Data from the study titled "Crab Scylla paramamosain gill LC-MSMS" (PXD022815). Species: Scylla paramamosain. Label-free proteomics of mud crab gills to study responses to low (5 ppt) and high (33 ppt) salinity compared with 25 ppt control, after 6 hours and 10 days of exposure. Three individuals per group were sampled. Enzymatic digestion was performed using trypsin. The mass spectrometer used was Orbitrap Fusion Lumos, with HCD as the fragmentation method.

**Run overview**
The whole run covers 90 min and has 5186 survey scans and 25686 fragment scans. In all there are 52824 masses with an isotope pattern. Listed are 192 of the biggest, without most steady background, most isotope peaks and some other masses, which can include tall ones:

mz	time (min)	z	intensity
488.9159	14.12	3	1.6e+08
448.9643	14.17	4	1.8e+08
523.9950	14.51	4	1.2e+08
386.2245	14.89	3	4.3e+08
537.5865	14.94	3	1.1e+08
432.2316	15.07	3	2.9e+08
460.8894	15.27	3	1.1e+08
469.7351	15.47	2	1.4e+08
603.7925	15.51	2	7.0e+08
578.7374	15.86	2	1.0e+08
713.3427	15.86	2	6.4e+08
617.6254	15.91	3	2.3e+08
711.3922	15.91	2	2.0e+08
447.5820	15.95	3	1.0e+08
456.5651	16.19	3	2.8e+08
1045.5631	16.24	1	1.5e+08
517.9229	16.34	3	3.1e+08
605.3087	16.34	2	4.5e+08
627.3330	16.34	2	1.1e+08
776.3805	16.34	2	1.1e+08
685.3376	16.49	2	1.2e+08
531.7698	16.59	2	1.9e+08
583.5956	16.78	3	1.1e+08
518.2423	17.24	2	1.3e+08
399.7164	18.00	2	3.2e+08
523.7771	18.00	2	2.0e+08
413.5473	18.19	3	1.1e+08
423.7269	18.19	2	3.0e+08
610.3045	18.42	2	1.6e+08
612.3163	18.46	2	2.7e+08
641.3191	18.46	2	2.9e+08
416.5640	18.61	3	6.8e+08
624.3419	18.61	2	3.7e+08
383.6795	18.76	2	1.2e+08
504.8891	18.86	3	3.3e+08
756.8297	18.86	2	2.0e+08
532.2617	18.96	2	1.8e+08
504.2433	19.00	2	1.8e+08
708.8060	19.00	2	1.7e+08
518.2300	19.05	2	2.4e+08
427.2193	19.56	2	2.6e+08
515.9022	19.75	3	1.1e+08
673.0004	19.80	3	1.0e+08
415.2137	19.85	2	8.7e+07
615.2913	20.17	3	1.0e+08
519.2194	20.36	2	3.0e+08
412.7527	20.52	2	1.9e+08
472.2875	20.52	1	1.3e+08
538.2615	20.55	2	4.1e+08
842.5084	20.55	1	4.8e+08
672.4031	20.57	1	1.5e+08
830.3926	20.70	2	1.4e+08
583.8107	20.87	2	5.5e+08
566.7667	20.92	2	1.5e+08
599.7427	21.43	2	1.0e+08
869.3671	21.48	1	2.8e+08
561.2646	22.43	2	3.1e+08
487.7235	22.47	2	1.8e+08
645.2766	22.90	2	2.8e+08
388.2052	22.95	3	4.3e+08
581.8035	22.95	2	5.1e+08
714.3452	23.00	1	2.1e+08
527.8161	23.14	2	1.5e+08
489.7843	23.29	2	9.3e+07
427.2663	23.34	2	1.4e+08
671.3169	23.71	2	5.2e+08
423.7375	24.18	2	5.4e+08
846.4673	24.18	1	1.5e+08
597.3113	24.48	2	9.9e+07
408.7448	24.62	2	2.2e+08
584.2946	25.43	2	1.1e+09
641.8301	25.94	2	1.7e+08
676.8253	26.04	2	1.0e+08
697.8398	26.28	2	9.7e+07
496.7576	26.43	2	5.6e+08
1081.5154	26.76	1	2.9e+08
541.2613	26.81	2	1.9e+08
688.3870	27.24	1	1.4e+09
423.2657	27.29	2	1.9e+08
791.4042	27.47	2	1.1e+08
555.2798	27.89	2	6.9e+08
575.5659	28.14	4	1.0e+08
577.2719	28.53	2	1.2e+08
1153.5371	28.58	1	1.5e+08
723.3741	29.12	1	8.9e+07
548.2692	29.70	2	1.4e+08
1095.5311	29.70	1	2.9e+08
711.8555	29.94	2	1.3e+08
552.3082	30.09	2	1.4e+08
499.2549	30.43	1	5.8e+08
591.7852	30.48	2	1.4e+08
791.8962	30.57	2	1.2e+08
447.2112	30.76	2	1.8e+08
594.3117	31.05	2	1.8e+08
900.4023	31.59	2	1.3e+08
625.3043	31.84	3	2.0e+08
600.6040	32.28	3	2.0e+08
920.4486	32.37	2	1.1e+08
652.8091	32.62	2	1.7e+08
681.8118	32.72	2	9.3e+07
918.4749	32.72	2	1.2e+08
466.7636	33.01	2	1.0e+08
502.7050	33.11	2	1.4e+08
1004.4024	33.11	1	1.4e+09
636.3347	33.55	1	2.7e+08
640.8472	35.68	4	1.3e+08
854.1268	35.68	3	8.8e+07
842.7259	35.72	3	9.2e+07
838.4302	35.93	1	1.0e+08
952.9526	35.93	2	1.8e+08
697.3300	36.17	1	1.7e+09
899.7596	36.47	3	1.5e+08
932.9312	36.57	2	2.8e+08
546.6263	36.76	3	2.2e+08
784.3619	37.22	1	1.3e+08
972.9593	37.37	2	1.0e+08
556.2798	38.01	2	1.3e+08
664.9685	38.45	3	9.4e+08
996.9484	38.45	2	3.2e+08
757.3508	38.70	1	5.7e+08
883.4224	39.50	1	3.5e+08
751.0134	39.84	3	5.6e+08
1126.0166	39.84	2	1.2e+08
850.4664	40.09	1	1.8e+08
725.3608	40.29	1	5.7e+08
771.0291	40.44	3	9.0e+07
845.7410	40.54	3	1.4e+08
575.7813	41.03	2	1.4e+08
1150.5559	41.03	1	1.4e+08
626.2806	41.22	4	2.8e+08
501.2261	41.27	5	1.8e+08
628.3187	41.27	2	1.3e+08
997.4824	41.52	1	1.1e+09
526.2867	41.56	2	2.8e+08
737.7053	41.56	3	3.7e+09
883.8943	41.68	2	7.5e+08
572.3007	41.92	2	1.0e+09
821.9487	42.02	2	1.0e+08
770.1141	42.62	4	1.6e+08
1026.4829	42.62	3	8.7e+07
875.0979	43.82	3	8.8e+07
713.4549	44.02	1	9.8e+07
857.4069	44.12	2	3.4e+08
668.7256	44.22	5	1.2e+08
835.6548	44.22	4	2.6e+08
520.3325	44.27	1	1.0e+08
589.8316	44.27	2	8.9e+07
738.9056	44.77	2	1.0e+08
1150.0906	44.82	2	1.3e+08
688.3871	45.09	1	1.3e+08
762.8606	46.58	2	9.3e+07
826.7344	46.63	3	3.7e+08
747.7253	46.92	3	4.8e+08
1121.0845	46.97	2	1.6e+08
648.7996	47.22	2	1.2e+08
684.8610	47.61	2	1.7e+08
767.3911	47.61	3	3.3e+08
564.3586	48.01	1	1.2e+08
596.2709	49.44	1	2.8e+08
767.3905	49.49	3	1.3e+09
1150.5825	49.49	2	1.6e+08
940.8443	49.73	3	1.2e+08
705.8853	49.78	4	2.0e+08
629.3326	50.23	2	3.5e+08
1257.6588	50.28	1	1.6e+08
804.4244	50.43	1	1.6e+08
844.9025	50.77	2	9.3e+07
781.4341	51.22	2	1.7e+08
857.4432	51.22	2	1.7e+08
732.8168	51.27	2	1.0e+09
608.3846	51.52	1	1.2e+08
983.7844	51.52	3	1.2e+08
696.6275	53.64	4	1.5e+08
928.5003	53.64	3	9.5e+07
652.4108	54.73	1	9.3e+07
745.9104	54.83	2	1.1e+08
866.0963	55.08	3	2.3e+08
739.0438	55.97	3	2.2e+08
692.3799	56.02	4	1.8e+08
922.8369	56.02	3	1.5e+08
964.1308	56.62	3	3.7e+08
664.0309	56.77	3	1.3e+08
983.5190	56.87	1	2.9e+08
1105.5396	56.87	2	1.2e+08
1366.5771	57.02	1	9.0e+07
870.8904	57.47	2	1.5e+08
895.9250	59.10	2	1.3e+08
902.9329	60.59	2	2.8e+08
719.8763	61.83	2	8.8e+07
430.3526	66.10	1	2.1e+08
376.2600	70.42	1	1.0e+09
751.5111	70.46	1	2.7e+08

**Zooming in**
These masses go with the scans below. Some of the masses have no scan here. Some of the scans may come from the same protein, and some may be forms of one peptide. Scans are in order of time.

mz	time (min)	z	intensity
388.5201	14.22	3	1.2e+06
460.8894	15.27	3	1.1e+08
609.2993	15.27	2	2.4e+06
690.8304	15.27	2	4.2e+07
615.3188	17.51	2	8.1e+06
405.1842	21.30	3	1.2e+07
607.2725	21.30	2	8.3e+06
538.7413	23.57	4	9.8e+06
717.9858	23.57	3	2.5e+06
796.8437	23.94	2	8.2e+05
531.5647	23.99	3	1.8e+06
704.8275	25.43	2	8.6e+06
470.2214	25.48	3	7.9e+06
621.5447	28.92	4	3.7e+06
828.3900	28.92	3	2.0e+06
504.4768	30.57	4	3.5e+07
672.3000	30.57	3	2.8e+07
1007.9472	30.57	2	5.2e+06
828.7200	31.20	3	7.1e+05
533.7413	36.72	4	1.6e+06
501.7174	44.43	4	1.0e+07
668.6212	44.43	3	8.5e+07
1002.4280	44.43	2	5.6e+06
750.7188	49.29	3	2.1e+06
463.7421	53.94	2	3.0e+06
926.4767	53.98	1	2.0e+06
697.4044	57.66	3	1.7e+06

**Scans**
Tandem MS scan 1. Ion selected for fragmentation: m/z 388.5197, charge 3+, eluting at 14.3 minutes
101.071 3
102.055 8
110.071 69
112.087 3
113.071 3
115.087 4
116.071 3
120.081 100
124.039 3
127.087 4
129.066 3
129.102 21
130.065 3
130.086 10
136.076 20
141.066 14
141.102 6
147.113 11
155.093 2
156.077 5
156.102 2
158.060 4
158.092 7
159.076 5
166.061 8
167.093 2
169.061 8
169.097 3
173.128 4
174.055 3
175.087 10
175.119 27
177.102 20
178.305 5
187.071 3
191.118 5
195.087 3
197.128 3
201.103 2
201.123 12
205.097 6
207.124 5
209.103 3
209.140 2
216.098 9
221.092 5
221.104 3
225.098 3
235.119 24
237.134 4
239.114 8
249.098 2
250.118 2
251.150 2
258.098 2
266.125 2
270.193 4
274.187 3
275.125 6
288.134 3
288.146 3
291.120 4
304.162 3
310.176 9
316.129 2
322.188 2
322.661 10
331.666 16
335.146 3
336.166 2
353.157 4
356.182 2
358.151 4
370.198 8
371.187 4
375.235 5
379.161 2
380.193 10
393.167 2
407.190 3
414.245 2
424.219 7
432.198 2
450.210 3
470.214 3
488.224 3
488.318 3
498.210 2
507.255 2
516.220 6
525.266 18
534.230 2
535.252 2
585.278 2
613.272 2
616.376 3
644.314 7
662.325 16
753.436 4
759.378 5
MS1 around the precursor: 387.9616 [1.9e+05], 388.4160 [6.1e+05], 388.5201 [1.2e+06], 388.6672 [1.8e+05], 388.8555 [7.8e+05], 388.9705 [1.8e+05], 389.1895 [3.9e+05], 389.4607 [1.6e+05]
Proposed sequence: EGFAPHTNYK
Match confidence: firm, 99%
Marked peaks:
120.081	immonium F
110.071	immonium H
235.119	int(PH)
129.102	y1-H2O
177.102	int(GF-CO)
136.076	immonium Y
525.266	y4
662.325	y5
331.666	y5++
147.113	y1
130.086	y1-NH3
322.661	y5-H2O++
380.193	y6++
310.176	y2
216.098	int(TN)
169.061	b2-H2O
102.055	a1
239.114	int(HT)
644.314	y5-H2O
424.219	y3
516.220	int(HTNY)
205.097	int(GF)
141.102	int(AP-CO)
159.076	a2
759.378	y6
207.124	int(PH-CO)
353.157	int(HTN)
371.187	y6-H2O++
169.097	int(AP)
187.071	b2
407.190	y3-NH3
450.210	int(PHTN)
335.146	int(HTN-H2O)
221.104	int(HT-H2O)
613.272	int(PHTNY)
507.255	y4-H2O
336.166	int(PHT)
316.129	b3-H2O
379.161	int(TNY)

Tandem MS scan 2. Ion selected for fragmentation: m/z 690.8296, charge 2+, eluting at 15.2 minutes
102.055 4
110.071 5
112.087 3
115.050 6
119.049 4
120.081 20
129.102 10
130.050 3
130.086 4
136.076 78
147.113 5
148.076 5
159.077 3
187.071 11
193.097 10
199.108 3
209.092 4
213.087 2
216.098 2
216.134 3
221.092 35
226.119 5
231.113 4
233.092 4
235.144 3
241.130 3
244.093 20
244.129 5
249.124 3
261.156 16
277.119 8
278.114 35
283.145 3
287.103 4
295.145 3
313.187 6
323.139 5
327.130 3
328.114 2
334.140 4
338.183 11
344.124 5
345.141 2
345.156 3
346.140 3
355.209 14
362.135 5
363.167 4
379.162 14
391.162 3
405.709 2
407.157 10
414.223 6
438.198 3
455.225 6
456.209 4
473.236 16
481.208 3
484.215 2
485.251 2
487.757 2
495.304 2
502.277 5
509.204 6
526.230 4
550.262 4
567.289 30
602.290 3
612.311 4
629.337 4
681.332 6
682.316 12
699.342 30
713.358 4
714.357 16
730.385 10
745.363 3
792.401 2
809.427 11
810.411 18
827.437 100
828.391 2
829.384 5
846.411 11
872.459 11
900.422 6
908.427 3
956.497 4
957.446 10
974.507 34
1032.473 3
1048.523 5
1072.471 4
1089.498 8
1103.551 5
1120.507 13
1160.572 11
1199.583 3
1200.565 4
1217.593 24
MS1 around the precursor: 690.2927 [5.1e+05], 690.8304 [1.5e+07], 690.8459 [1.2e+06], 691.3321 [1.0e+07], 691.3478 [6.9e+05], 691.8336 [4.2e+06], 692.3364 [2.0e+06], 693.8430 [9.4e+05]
Proposed sequence: YGGEFPTRPDNK
Match confidence: firm, 99%
Marked peaks:
827.437	y7
136.076	immonium Y
278.114	b3
221.092	b2
974.507	y8
567.289	int(PTRPD)
1217.593	y11
120.081	immonium F
244.093	int(GGE)
810.411	y7-NH3
473.236	y4
261.156	y2
355.209	int(PTR)
379.162	a4
1120.507	b10
682.316	precursor-NH3++
187.071	int(GE)
809.427	y7-H2O
1160.572	y10
407.157	b4
129.102	y1-H2O
193.097	a2
730.385	y6
277.119	int(EF)
681.332	int(PTRPDN)
414.223	y7++
115.050	int(GG)
455.225	y4-H2O
502.277	int(FPTR)
147.113	y1
244.129	y2-NH3
1103.551	y9
629.337	y5
334.140	int(GEF)
130.086	y1-NH3
612.311	y5-NH3
956.497	y8-H2O
102.055	immonium E
713.358	y6-NH3
1200.565	y11-NH3
456.209	y4-NH3
249.124	int(EF-CO)
391.162	int(GGEF)
159.077	int(GE-CO)
199.108	int(PT)
327.130	int(PDN)
112.087	immonium R-NH3
1199.583	y11-H2O
908.427	b8
487.757	y8++
213.087	int(PD)
405.709	y7-NH3++

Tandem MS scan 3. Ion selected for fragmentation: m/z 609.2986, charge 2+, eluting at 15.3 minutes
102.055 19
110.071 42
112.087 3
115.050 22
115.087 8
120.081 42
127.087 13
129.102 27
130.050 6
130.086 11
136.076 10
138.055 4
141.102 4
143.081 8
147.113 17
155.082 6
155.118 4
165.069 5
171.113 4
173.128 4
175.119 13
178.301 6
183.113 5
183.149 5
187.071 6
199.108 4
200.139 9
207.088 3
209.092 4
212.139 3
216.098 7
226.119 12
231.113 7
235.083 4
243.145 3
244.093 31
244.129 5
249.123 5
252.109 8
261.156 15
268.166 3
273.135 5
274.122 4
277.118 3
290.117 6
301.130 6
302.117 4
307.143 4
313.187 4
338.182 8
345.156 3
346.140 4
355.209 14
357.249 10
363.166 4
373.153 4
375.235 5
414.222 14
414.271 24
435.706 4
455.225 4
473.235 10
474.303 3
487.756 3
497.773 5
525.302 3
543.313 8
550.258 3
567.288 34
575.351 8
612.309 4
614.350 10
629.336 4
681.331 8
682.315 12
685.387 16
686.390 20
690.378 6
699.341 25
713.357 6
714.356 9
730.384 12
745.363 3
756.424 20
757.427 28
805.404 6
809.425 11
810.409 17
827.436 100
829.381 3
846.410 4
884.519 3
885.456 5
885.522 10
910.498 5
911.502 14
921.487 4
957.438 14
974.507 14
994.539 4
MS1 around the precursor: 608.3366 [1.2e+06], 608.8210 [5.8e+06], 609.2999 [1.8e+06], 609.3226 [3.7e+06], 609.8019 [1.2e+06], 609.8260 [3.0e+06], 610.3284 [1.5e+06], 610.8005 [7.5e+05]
Compared with scan 2, this peptide measures about 163.06 Da lighter. The two peak together, so the shorter may have broken off the longer in the ion source. The peaks in common include that scan's y2, y4, y5, y6, y7, y7++, y8 and y8++. Moved by the same mass: that scan's b3 to 115.050 (b2 here), b4 to 244.093 (b3 here), b8 to 745.363 (b7 here), b10 to 957.438 (b9 here).
Proposed sequence: GGEFPTRPDNK
Match confidence: firm, 99%
Marked peaks:
827.436	y7
120.081	immonium F
567.288	int(PTRPD)
244.093	b3
129.102	y1-H2O
115.050	b2
102.055	immonium E
147.113	y1
810.409	y7-NH3
261.156	y2
957.438	b9
414.222	y7++
974.507	y8
355.209	int(PTR)
730.384	y6
130.086	y1-NH3
809.425	y7-H2O
473.235	y4
681.331	int(PTRPDN)
216.098	a3
713.357	y6-NH3
244.129	y2-NH3
455.225	y4-H2O
629.336	y5
373.153	b4-H2O
612.309	y5-NH3
243.145	y2-H2O
745.363	b7
112.087	immonium R-NH3
487.756	y8++

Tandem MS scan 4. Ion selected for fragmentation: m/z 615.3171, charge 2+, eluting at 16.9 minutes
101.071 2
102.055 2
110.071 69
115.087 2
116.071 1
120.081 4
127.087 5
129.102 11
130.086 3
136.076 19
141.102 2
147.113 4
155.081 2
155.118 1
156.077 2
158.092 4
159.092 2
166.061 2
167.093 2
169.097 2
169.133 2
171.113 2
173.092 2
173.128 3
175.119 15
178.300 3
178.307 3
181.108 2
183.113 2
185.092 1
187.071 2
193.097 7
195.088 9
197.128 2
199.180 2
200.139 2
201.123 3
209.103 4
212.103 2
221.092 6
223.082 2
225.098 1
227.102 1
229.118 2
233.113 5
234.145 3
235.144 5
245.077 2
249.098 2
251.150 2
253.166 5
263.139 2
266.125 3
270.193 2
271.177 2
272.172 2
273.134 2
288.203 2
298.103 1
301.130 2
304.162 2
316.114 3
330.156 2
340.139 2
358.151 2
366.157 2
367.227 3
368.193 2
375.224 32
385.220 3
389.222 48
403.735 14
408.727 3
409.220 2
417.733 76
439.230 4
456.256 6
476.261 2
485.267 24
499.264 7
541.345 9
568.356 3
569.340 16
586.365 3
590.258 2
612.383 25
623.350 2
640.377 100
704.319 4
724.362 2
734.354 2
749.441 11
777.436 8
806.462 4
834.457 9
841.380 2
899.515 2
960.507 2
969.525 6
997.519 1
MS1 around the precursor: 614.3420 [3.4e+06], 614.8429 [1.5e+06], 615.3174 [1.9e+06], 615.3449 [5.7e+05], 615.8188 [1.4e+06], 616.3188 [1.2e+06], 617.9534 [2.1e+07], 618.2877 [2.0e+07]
Proposed sequence: IRDAIAHGYVD
Match confidence: firm, 99%
Marked peaks:
640.377	b6
417.733	b8++
110.071	immonium H
389.222	b7++
612.383	a6
136.076	immonium Y
569.340	b5
749.441	a7
541.345	a5
195.088	int(HG)
834.457	b8
777.436	b7
193.097	int(GY-CO)
499.264	b9++
221.092	int(GY)
456.256	b4
969.525	a9
235.144	int(YV-CO)
233.113	y2
253.166	b2-NH3
209.103	int(AH)
439.230	b4-NH3
806.462	a8
266.125	int(AHG)
385.220	b3
408.727	b8-H2O++
181.108	int(AH-CO)
358.151	int(HGY)
409.220	b8-NH3++
590.258	y5
167.093	int(HG-CO)
368.193	b3-NH3
270.193	b2
187.071	int(DA)
623.350	b6-NH3
263.139	int(YV)
997.519	b9

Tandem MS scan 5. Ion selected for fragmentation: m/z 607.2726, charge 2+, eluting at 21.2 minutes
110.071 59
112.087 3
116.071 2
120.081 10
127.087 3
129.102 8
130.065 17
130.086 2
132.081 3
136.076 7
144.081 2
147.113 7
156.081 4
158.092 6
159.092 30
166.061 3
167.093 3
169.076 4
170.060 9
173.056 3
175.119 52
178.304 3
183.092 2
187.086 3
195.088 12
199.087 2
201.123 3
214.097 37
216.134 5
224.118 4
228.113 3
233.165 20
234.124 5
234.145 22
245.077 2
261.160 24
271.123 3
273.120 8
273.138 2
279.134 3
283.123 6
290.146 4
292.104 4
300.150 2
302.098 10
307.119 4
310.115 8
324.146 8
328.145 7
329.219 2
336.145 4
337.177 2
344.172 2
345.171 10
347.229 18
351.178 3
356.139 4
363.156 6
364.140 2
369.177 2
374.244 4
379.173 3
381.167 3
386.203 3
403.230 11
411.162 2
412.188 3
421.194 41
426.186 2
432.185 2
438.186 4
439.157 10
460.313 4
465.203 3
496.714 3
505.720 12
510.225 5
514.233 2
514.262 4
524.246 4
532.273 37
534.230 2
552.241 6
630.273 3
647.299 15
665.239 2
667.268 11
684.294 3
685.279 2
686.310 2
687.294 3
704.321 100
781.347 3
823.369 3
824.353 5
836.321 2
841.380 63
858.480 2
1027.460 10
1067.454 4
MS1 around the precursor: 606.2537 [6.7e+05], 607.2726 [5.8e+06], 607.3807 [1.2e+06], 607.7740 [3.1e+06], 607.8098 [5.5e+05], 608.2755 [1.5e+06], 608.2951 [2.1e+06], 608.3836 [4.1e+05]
Proposed sequence: WWHGDEIDR
Match confidence: firm, 99%
Marked peaks:
704.321	y6
841.380	y7
110.071	immonium H
175.119	y1
421.194	y7++
532.273	y4
159.092	immonium W
647.299	y5
505.720	y8-NH3++
195.088	int(HG)
403.230	y3
439.157	int(HGDE)
345.171	a2
1027.460	y8
302.098	int(GDE)
324.146	int(WH)
273.120	y2-NH3
310.115	int(HGD)
158.092	y1-NH3
510.225	b3
824.353	y7-NH3
290.146	y2
514.262	y4-H2O
687.294	y6-NH3
412.188	y7-H2O++
381.167	int(WHG)
112.087	immonium R-NH3
173.056	int(GD)
630.273	y5-NH3
823.369	y7-H2O
167.093	int(HG-CO)
386.203	y3-NH3
245.077	int(DE)
686.310	y6-H2O
514.233	y8++

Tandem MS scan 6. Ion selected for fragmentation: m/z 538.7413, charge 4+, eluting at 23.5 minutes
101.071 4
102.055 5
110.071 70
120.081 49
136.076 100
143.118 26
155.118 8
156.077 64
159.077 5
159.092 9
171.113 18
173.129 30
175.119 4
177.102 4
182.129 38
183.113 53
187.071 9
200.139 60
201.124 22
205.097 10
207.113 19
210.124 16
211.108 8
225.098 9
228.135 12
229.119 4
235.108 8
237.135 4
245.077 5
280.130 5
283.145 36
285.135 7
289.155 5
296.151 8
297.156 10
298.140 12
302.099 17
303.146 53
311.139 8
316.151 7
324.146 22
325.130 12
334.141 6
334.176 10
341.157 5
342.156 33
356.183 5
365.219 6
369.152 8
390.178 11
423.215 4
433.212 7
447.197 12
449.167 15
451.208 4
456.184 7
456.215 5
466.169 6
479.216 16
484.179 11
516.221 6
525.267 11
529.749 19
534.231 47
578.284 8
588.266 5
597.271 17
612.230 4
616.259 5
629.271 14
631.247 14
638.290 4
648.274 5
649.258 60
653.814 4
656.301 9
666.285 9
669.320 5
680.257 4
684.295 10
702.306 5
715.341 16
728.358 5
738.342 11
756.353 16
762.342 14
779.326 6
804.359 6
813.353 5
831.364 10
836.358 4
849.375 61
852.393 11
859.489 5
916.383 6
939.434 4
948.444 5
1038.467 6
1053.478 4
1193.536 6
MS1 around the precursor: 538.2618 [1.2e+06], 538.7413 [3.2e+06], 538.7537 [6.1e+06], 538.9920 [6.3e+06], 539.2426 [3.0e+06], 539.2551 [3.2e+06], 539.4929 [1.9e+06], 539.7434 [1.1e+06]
Proposed sequence: VAYFGEDIGM[Oxidation]NSHHVHWH
Match confidence: firm, 99%
Marked peaks:
136.076	immonium Y
110.071	immonium H
156.077	y1
120.081	immonium F
342.156	y2
143.118	a2
324.146	y2-H2O
171.113	b2
302.099	int(GED)
597.271	y10-CH4SO++
479.216	y3
715.341	y5
449.167	int(FGED)
629.271	y10++
334.176	b3
159.092	immonium W
578.284	y4
334.141	int(FGE)
1193.536	y10-CH4SO
779.326	b14-NH3++
804.359	y14-CH4SO++
102.055	immonium E
836.358	y14++
939.434	y7
1053.478	y8
423.215	int(VHW)

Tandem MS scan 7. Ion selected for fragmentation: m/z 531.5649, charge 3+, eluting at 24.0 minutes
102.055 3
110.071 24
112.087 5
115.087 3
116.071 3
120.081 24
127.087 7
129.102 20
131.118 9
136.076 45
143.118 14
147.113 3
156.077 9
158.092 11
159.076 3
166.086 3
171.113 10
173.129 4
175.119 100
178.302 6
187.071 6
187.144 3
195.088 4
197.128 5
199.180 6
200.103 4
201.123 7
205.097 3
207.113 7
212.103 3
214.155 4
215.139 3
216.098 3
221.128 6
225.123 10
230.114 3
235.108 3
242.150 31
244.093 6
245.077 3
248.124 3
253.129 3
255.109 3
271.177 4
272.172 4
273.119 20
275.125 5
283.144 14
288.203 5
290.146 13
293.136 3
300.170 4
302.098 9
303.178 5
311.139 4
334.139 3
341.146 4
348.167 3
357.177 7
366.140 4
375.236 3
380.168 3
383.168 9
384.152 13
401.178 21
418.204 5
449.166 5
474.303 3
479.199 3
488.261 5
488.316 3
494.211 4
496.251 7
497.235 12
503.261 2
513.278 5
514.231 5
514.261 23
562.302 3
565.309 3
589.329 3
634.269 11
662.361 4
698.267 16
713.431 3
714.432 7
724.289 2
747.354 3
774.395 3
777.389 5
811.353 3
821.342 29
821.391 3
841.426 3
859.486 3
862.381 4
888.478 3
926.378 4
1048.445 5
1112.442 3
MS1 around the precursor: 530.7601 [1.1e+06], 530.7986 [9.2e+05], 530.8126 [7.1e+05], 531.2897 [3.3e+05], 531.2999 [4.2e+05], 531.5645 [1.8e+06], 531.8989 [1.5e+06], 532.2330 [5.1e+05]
Against scan 6, this peptide measures about 559.26 Da lighter. The peaks in common include scan 6's b2 and y1. Moved by the same mass: scan 6's y7 to 380.168 (y3 here), y8 to 494.211 (y4 here).
Proposed sequence: VAYFGEDIGM[Oxidation]NSHH
Match confidence: good, 95%
Marked peaks:
136.076	immonium Y
110.071	immonium H
120.081	immonium F
698.267	y6
143.118	a2
634.269	y6-CH4SO
171.113	b2
156.077	y1
302.098	int(GED)
1048.445	y10-CH4SO
449.166	int(FGED)
275.125	y2-H2O
862.381	y8-CH4SO
926.378	y8
494.211	y4
293.136	y2
1112.442	y10
747.354	y7-CH4SO
811.353	y7
334.139	int(FGE)
102.055	immonium E
380.168	y3

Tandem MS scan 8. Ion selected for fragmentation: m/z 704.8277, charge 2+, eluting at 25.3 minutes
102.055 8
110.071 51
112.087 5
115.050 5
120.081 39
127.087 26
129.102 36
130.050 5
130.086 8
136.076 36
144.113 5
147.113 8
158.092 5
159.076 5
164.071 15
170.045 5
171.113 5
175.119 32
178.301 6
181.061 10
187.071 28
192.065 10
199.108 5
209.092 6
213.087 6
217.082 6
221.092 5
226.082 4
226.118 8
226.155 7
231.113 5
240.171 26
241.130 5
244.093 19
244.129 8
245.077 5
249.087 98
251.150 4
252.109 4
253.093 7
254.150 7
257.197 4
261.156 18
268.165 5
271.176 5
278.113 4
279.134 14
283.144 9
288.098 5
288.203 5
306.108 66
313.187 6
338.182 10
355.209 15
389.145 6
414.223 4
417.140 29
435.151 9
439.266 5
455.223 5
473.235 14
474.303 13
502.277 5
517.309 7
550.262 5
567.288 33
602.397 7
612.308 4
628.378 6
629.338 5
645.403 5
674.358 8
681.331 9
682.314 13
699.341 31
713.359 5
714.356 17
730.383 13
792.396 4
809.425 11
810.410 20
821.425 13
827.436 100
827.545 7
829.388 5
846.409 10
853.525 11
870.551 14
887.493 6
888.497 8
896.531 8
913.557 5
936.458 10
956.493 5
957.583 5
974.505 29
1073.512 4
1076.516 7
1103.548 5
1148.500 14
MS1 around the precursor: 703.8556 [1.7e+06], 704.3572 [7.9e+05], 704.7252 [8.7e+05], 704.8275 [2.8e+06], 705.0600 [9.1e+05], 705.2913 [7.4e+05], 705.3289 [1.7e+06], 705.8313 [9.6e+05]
Compared with scan 2, this peptide measures about 28.00 Da heavier. Shared peaks include that scan's y2, y4, y5, y6, y7, y7++, y8 and y9. Shifted by that mass: that scan's b2 to 249.087, b3 to 306.108, b4 to 435.151, b10 to 1148.500.
Proposed sequence: [Formyl]-YGGEFPTRPDNK
Match confidence: good, 85%
Marked peaks:
827.436	y7
249.087	b2
306.108	b3
120.081	immonium F
136.076	immonium Y
129.102	y1-H2O
567.288	int(PTRPD)
974.505	y8
417.140	b4-H2O
187.071	int(GE)
810.410	y7-NH3
244.093	int(GGE)
261.156	y2
355.209	int(PTR)
164.071	a1
1148.500	b10
473.235	y4
730.383	y6
809.425	y7-H2O
192.065	b1
435.151	b4
681.331	int(PTRPDN)
130.086	y1-NH3
102.055	immonium E
147.113	y1
244.129	y2-NH3
213.087	int(PD)
629.338	y5
288.098	b3-H2O
112.087	immonium R-NH3
713.359	y6-NH3
221.092	a2
455.223	y4-H2O
115.050	int(GG)
1103.548	y9
956.493	y8-H2O
199.108	int(PT)
502.277	int(FPTR)
171.113	int(PT-CO)
159.076	int(GE-CO)
414.223	y7++
278.113	a3
226.082	int(GGE-H2O)
612.308	y5-NH3

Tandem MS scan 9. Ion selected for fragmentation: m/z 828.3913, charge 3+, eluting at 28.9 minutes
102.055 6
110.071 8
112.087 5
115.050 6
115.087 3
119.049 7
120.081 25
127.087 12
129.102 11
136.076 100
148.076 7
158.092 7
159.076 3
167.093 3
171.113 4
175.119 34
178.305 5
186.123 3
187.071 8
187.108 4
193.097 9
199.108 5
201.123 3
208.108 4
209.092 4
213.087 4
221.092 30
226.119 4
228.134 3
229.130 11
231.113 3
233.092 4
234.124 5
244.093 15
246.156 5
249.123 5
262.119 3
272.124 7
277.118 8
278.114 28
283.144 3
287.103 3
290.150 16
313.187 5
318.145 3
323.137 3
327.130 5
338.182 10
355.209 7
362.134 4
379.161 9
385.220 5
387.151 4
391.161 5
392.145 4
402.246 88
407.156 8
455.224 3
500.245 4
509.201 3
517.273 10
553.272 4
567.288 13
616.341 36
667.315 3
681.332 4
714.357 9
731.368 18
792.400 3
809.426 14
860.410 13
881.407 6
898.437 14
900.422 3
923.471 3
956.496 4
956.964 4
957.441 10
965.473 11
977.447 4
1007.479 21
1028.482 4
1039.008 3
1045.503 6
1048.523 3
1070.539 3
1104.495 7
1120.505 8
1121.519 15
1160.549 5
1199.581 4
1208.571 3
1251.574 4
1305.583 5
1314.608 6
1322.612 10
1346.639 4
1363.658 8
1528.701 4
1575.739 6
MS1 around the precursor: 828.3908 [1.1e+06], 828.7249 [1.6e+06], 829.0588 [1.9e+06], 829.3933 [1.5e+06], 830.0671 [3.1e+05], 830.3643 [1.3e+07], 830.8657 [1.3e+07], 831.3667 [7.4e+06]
Against scan 2, the neutral mass is about 1102.51 Da heavier. Recurring here: that scan's b2, b3, b4 and b10. Shifted by that mass, divided by the ion's charge: scan 2's y2 to 1363.658 (y12 here), y4 to 1575.739 (y14 here), y7++ to 965.473 (y17++ here), y8++ to 1039.008 (y18++ here).
Proposed sequence: YGGEFPTRPDNKNFEDVDGVAR
Match confidence: firm, 99%
Marked peaks:
136.076	immonium Y
402.246	y4
616.341	y6
175.119	y1
221.092	b2
278.114	b3
120.081	immonium F
1007.479	y9
731.368	y7
244.093	int(GGE)
1121.519	y10
567.288	int(PTRPD)
860.410	y8
229.130	y2-NH3
965.473	y17++
517.273	y5
379.161	a4
193.097	a2
1120.505	b10
407.156	b4
277.118	int(EF)
1363.658	y12
187.071	int(GE)
355.209	int(PTR)
158.092	y1-NH3
272.124	int(VDG)
1104.495	y10-NH3
1575.739	y14
102.055	immonium E
115.050	int(GG)
112.087	immonium R-NH3
234.124	int(NF-CO)
246.156	y2
199.108	int(PT)
1160.549	y21++
249.123	int(EF-CO)
391.161	int(NFE)
385.220	y4-NH3
327.130	int(PDN)
213.087	int(PD)
1346.639	y12-NH3
392.145	int(FED)
171.113	int(VA)
681.332	int(PTRPDN)
956.964	y17-NH3++
500.245	y5-NH3
387.151	int(DVDG)
1039.008	y18++
159.076	int(GE-CO)
262.119	int(NF)
455.224	int(PDNK)
228.134	int(GVA)

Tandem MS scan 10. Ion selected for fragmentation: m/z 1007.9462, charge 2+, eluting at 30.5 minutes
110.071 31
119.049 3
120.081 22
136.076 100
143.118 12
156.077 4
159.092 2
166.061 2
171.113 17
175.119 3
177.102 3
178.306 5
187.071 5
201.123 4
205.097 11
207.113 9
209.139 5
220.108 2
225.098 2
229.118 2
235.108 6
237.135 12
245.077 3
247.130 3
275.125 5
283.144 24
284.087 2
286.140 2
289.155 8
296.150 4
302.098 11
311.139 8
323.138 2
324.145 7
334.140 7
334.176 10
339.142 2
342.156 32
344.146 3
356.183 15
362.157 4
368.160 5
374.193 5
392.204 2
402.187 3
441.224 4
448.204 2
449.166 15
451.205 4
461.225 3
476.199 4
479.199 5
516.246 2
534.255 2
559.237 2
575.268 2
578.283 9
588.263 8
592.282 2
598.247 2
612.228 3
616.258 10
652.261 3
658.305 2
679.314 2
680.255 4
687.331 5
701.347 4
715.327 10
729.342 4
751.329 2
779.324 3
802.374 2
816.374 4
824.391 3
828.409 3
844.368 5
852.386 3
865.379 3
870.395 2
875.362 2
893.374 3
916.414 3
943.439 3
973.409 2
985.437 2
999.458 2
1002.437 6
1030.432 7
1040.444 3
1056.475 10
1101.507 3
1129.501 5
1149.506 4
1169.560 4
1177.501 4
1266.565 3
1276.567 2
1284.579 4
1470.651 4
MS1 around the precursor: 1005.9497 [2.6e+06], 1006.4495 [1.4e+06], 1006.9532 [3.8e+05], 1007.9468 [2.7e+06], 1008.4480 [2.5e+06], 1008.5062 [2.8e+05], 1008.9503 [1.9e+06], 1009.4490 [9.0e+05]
Against scan 6, this peptide measures about 137.06 Da lighter. Recurring here: scan 6's b2 and b3. Shifted by that mass: scan 6's y2 to 205.097 (y1 here), y3 to 342.156 (y2 here), y4 to 441.224 (y3 here), y5 to 578.283 (y4 here), y7 to 802.374 (y6 here).
Proposed sequence: VAYFGEDIGM[Oxidation]NSHHVHW
Match confidence: firm, 99%
Marked peaks:
136.076	immonium Y
342.156	y2
110.071	immonium H
120.081	immonium F
171.113	b2
449.166	int(FGED)
143.118	a2
302.098	int(GED)
205.097	y1
334.176	b3
1056.475	y9-CH4SO
578.283	y4
324.145	y2-H2O
334.140	int(FGE)
374.193	int(HHV)
368.160	int(YFG)
476.199	int(NSHH)
1470.651	y13-CH4SO
362.157	int(SHH)
441.224	y3
1284.579	y11-CH4SO
1169.560	y10-CH4SO
461.225	int(SHHV)
344.146	int(SHH-H2O)
779.324	b14-NH3++
916.414	y7
159.092	immonium W
284.087	int(GED-H2O)
339.142	int(NSH)
802.374	y6
286.140	int(DIG)
999.458	y8-CH4SO

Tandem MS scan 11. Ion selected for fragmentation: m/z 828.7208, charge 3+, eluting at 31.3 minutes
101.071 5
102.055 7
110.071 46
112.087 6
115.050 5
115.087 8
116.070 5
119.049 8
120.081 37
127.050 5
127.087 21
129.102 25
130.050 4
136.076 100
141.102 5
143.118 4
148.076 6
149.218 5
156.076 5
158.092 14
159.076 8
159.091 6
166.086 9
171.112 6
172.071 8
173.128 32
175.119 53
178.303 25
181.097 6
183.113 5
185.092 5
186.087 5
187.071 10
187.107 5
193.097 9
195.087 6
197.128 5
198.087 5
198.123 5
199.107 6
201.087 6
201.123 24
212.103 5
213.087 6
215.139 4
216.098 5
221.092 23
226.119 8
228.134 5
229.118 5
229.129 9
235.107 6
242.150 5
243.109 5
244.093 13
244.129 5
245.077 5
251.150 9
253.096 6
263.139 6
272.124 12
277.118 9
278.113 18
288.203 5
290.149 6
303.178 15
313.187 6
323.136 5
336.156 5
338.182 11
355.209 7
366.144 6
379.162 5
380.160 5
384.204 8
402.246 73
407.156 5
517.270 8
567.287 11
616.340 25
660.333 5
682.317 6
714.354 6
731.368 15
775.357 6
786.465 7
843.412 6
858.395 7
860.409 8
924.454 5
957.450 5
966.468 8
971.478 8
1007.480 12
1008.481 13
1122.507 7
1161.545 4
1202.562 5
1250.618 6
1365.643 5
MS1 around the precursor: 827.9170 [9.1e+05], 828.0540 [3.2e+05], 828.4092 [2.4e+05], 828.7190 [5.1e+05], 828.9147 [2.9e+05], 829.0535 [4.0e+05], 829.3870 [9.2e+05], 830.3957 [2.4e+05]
Relative to scan 9, this peptide measures about 0.99 Da heavier. Recurring here: that scan's b4, y1, y4, y5, y6, y7, y8 and y9. Moved by the same mass: that scan's y10 to 1122.507.
Proposed sequence: YGGEFPTRPDNKN[Deamidated]FEDVDGVAR
Match confidence: fair, 75%
Lower-ranked matches: YGGEFPTRPDN[Deamidated]KNFEDVDGVAR, speculative, 15%
The fragments leave the site open.
Marked peaks (best match):
136.076	immonium Y
402.246	y4
175.119	y1
120.081	immonium F
616.340	y6
221.092	b2
278.113	b3
731.368	y7
158.092	y1-NH3
244.093	int(GGE)
1008.481	y9 M+1
272.124	int(VDG)
1007.480	y9
567.287	int(PTRPD)
187.071	int(GE)
229.129	y2-NH3
277.118	int(EF)
193.097	a2
159.076	int(GE-CO)
860.409	y8
517.270	y5
1122.507	y10
355.209	int(PTR)
858.395	y15-NH3++
102.055	immonium E
199.107	int(PT)
112.087	immonium R-NH3
181.097	int(PT-H2O)
171.112	int(VA)
213.087	int(PD)
245.077	int(ED)
185.092	int(PD-CO)
407.156	b4
228.134	int(GVA)
379.162	a4
957.450	y17-NH3++
115.050	int(GG)
244.129	int(KN[Deamidated])
143.118	int(VA-CO)

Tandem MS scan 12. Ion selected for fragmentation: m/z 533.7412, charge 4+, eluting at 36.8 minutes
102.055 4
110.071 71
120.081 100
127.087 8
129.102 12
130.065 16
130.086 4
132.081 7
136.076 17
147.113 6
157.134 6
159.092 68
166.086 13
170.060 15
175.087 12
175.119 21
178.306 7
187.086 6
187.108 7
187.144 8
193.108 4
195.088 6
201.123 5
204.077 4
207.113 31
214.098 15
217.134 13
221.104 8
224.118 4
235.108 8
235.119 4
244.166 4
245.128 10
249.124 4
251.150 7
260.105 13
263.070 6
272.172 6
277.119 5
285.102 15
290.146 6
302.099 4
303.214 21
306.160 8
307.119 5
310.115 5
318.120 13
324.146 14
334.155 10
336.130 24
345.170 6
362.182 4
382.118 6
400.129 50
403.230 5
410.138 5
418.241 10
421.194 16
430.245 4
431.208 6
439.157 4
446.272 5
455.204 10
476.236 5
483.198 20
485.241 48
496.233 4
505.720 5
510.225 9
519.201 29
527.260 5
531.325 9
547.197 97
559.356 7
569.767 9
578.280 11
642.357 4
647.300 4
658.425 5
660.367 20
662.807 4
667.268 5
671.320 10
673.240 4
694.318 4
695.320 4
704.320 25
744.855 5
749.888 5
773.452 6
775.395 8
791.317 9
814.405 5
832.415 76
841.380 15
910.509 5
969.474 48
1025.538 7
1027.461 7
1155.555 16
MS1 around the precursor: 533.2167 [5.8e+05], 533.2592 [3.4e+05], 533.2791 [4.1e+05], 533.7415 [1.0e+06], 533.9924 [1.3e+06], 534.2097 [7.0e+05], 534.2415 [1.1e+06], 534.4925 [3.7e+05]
Proposed sequence: HM[Oxidation]DFPFWWHGDEIDRK
Match confidence: firm, 99%
Marked peaks:
120.081	immonium F
547.197	b4
832.415	y7
110.071	immonium H
159.092	immonium W
400.129	b3
969.474	y8
485.241	y8++
519.201	a4
336.130	b3-CH4SO
303.214	y2
483.198	b4-CH4SO
660.367	y5
1155.555	y9
285.102	b2
324.146	int(WH)
217.134	int(FP-CO)
129.102	y1-H2O
578.280	y9++
418.241	y3
334.155	int(FW)
671.320	y10++
245.128	int(FP)
531.325	y4
569.767	y9-NH3++
791.317	b6
510.225	int(WWH)
221.104	b2-CH4SO
775.395	y6
306.160	int(FW-CO)
195.088	int(HG)
147.113	y1
263.070	int(M[Oxidation]D)
431.208	int(PFW)
382.118	b3-H2O
410.138	int(M[Oxidation]DF)
476.236	y8-H2O++
814.405	y7-H2O
744.855	y11++
310.115	int(HGD)
102.055	immonium E
642.357	y5-H2O
439.157	int(HGDE)
662.807	y10-NH3++
302.099	int(GDE)
130.086	y1-NH3

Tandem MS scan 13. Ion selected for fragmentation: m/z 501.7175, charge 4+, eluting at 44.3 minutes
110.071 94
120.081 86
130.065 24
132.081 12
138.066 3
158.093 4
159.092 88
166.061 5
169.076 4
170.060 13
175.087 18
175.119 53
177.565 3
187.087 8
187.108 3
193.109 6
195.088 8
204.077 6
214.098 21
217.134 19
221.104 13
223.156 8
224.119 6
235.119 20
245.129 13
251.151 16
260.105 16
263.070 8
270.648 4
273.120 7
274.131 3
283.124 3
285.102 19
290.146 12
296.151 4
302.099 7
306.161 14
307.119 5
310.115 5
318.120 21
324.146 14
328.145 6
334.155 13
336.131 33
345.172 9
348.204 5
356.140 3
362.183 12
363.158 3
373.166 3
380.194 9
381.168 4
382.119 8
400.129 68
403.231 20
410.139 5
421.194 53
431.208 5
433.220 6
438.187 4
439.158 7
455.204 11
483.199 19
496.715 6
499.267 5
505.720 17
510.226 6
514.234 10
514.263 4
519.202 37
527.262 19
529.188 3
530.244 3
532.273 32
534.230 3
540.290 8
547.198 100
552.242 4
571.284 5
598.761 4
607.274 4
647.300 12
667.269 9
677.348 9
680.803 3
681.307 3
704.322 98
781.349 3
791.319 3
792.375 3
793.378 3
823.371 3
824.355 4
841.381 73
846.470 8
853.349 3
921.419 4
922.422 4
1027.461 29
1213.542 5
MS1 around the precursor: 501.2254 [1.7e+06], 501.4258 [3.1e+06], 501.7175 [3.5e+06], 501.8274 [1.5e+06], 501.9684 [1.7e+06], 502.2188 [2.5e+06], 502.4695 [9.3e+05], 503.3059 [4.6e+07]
Compared with scan 12, this peptide measures about 128.09 Da lighter. Recurring here: scan 12's b2, b3, b4 and b6. Moved by the same mass: that scan's y2 to 175.119 (y1 here), y3 to 290.146 (y2 here), y4 to 403.231 (y3 here), y5 to 532.273 (y4 here), y6 to 647.300 (y5 here).
Proposed sequence: HM[Oxidation]DFPFWWHGDEIDR
Match confidence: firm, 99%
Marked peaks:
547.198	b4
704.322	y6
110.071	immonium H
159.092	immonium W
120.081	immonium F
841.381	y7
400.129	b3
175.119	y1
421.194	y7++
519.202	a4
336.131	b3-CH4SO
532.273	y4
1027.461	y8
403.231	y3
285.102	b2
217.134	int(FP-CO)
483.199	b4-CH4SO
505.720	y8-NH3++
324.146	int(WH)
306.161	int(FW-CO)
334.155	int(FW)
221.104	b2-CH4SO
245.129	int(FP)
647.300	y5
290.146	y2
514.234	y8++
345.172	int(WW-CO)
382.119	b3-H2O
263.070	int(M[Oxidation]D)
195.088	int(HG)
439.158	int(HGDE)
273.120	y2-NH3
302.099	int(GDE)
510.226	int(WWH)
431.208	int(PFW)
1213.542	y9
310.115	int(HGD)
410.139	int(M[Oxidation]DF)
158.093	y1-NH3
514.263	y4-H2O
296.151	int(WH-CO)
598.761	y9-NH3++
607.274	y9++
824.355	y7-NH3
381.168	int(WHG)
791.319	b6
529.188	b4-H2O
823.371	y7-H2O
373.166	int(WW)
680.803	y10++
681.307	y10++ M+1

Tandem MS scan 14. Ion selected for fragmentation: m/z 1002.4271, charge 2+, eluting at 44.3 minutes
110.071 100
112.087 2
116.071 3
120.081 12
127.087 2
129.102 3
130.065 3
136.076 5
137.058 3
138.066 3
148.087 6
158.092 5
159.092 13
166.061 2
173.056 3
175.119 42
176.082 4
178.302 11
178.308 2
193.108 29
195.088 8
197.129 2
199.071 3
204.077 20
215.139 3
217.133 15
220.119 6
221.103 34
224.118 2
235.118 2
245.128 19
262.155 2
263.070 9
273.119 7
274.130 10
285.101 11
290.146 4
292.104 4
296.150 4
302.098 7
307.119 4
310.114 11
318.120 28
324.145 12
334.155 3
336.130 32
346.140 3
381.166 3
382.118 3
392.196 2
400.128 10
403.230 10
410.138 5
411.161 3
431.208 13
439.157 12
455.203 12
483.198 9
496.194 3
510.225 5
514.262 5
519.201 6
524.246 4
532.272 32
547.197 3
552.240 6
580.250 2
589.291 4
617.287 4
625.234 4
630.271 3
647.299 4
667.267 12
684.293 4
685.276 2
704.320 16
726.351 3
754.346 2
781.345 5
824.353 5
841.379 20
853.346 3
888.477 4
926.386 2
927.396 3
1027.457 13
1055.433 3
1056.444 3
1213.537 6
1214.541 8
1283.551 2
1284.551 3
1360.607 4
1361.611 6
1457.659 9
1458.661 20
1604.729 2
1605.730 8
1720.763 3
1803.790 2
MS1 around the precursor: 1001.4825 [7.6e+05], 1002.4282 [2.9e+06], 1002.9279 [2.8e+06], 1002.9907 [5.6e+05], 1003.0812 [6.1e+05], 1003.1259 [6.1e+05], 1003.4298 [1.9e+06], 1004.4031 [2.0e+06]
The same neutral mass as scan 13, in a different charge state and at about the same time. The peaks in common include scan 13's y2, y3, y4, y5, y6, y7, y8 and y9.
Proposed sequence: HM[Oxidation]DFPFWWHGDEIDR
Match confidence: firm, 99%
Marked peaks:
110.071	immonium H
175.119	y1
221.103	b2-CH4SO
532.272	y4
336.130	b3-CH4SO
841.379	y7
704.320	y6
431.208	int(PFW)
159.092	immonium W
1027.457	y8
120.081	immonium F
439.157	int(HGDE)
285.101	b2
310.114	int(HGD)
400.128	b3
403.230	y3
1457.659	y11
483.198	b4-CH4SO
1214.541	y9 M+1
302.098	int(GDE)
273.119	y2-NH3
1213.537	y9
519.201	a4
1361.611	y10 M+1
514.262	y4-H2O
510.225	int(WWH)
410.138	int(M[Oxidation]DF)
158.092	y1-NH3
824.353	y7-NH3
617.287	int(PFWW)
647.299	y5
1360.607	y10
290.146	y2
382.118	b3-H2O
496.194	int(WHGD)
630.271	y5-NH3
381.166	int(WHG)
547.197	b4
1604.729	y12
112.087	immonium R-NH3
754.346	int(PFWWH)
392.196	int(FPF)
580.250	b5-CH4SO

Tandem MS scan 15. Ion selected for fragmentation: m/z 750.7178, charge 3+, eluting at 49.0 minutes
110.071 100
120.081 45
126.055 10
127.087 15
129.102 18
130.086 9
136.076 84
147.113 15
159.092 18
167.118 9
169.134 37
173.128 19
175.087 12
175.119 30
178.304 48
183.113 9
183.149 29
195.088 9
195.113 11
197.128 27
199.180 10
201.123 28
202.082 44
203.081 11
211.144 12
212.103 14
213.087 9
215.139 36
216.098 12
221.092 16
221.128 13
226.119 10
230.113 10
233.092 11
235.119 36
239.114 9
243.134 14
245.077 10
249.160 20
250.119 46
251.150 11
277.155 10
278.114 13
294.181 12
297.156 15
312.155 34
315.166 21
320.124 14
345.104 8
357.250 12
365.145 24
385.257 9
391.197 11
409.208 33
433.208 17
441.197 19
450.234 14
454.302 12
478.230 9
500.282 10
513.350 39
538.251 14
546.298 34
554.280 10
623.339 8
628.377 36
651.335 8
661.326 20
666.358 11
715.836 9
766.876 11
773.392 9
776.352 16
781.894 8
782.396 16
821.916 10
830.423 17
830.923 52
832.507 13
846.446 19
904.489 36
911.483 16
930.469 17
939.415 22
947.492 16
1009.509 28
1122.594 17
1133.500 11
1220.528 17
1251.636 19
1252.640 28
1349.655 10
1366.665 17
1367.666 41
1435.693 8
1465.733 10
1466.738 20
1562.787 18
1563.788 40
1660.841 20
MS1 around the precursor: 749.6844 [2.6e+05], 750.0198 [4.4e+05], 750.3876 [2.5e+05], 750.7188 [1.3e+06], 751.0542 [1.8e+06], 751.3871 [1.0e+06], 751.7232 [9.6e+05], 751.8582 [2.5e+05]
Proposed sequence: LSNYLPPVDELYW[Dioxidation]DRPIK
Match confidence: good, 90%
Marked peaks:
136.076	immonium Y
513.350	y4
628.377	y5
312.155	int(PVD)
409.208	int(PPVD)
1009.509	y7
201.123	b2
1252.640	y9 M+1
365.145	int(SNY)
315.166	b3
441.197	int(PVDE)
173.128	a2
846.446	y6
1251.636	y9
1562.787	y12
159.092	immonium W
129.102	y1-H2O
1122.594	y8
1366.665	y10
830.423	y13++
147.113	y1
297.156	b3-H2O
450.234	a4
538.251	int(PPVDE)
294.181	int(PPV)
357.250	y3
391.197	int(NYL)
554.280	int(PVDEL)
1465.733	y11
821.916	y13-NH3++
183.113	b2-H2O
478.230	b4
130.086	y1-NH3
651.335	int(PPVDEL)
781.894	y12++

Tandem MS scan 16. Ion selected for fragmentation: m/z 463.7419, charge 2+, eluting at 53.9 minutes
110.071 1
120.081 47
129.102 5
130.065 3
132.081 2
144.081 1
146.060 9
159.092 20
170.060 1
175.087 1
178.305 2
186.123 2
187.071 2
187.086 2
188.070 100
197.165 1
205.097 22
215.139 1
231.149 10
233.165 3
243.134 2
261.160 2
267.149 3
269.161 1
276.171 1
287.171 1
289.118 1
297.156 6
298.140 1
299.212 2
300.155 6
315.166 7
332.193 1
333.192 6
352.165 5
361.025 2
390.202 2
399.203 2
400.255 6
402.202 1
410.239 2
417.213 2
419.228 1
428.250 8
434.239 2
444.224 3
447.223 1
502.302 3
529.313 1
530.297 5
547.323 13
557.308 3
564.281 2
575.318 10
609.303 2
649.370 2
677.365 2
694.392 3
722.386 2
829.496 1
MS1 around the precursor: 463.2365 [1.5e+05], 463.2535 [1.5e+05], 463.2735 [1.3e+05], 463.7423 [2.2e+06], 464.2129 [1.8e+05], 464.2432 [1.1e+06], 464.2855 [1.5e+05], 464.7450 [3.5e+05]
Proposed sequence: KGELFFW
Match confidence: firm, 98%
Marked peaks:
120.081	immonium F
205.097	y1
159.092	immonium W
547.323	a5
575.318	b5
428.250	b4
315.166	b3
300.155	int(GEL)
297.156	b3-H2O
400.255	a4
352.165	y2
694.392	a6
557.308	b5-H2O
186.123	b2
410.239	b4-H2O
187.086	y1-H2O
722.386	b6
390.202	int(ELF)
287.171	a3
298.140	b3-NH3
447.223	int(GELF)

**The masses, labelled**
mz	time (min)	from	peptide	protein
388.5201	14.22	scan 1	EGFAPHTNYK	Tyrosinase copper-binding domain-containing protein (A0AAW0UDF1)
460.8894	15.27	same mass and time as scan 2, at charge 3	YGGEFPTRPDNK	Tyrosinase copper-binding domain-containing protein (A0AAW0UDF1)
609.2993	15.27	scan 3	GGEFPTRPDNK	Tyrosinase copper-binding domain-containing protein (A0AAW0UDF1)
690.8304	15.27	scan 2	YGGEFPTRPDNK	Tyrosinase copper-binding domain-containing protein (A0AAW0UDF1)
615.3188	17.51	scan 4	IRDAIAHGYVD	Tyrosinase copper-binding domain-containing protein (A0AAW0UDF1)
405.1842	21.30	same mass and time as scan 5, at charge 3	WWHGDEIDR	Tyrosinase copper-binding domain-containing protein (A0AAW0UDF1)
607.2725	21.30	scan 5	WWHGDEIDR	Tyrosinase copper-binding domain-containing protein (A0AAW0UDF1)
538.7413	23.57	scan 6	VAYFGEDIGM[Oxidation]NSHHVHWH	Tyrosinase copper-binding domain-containing protein (A0AAW0UDF1)
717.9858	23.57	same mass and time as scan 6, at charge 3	VAYFGEDIGM[Oxidation]NSHHVHWH	Tyrosinase copper-binding domain-containing protein (A0AAW0UDF1)
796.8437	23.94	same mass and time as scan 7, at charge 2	VAYFGEDIGM[Oxidation]NSHH	Tyrosinase copper-binding domain-containing protein (A0AAW0UDF1)
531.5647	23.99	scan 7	VAYFGEDIGM[Oxidation]NSHH	Tyrosinase copper-binding domain-containing protein (A0AAW0UDF1)
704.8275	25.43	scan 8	[Formyl]-YGGEFPTRPDNK	Tyrosinase copper-binding domain-containing protein (A0AAW0UDF1)
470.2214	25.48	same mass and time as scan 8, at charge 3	[Formyl]-YGGEFPTRPDNK	Tyrosinase copper-binding domain-containing protein (A0AAW0UDF1)
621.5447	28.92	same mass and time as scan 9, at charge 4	YGGEFPTRPDNKNFEDVDGVAR	Tyrosinase copper-binding domain-containing protein (A0AAW0UDF1)
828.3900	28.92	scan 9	YGGEFPTRPDNKNFEDVDGVAR	Tyrosinase copper-binding domain-containing protein (A0AAW0UDF1)
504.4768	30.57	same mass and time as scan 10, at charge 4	VAYFGEDIGM[Oxidation]NSHHVHW	Tyrosinase copper-binding domain-containing protein (A0AAW0UDF1)
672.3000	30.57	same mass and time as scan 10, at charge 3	VAYFGEDIGM[Oxidation]NSHHVHW	Tyrosinase copper-binding domain-containing protein (A0AAW0UDF1)
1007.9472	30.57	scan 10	VAYFGEDIGM[Oxidation]NSHHVHW	Tyrosinase copper-binding domain-containing protein (A0AAW0UDF1)
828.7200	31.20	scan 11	YGGEFPTRPDNKN[Deamidated]FEDVDGVAR (site uncertain)	Tyrosinase copper-binding domain-containing protein (A0AAW0UDF1)
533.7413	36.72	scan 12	HM[Oxidation]DFPFWWHGDEIDRK	Tyrosinase copper-binding domain-containing protein (A0AAW0UDF1)
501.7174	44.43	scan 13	HM[Oxidation]DFPFWWHGDEIDR	Tyrosinase copper-binding domain-containing protein (A0AAW0UDF1)
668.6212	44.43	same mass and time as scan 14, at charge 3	HM[Oxidation]DFPFWWHGDEIDR	Tyrosinase copper-binding domain-containing protein (A0AAW0UDF1)
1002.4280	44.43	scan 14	HM[Oxidation]DFPFWWHGDEIDR	Tyrosinase copper-binding domain-containing protein (A0AAW0UDF1)
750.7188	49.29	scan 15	LSNYLPPVDELYW[Dioxidation]DRPIK	Tyrosinase copper-binding domain-containing protein (A0AAW0UDF1)
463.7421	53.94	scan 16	KGELFFW	Tyrosinase copper-binding domain-containing protein (A0AAW0UDF1)
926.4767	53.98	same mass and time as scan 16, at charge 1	KGELFFW	Tyrosinase copper-binding domain-containing protein (A0AAW0UDF1)
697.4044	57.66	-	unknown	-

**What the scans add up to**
- Scans 1, 2, 3, 4, 5, 6, 7, 8, 9, 10, 11, 12, 13, 14, 15 and 16: 13 peptides of Tyrosinase copper-binding domain-containing protein (O3P69_004988, A0AAW0UDF1). These scans cover residues 197-235, 249-298 and 309-319 of its 834 residues.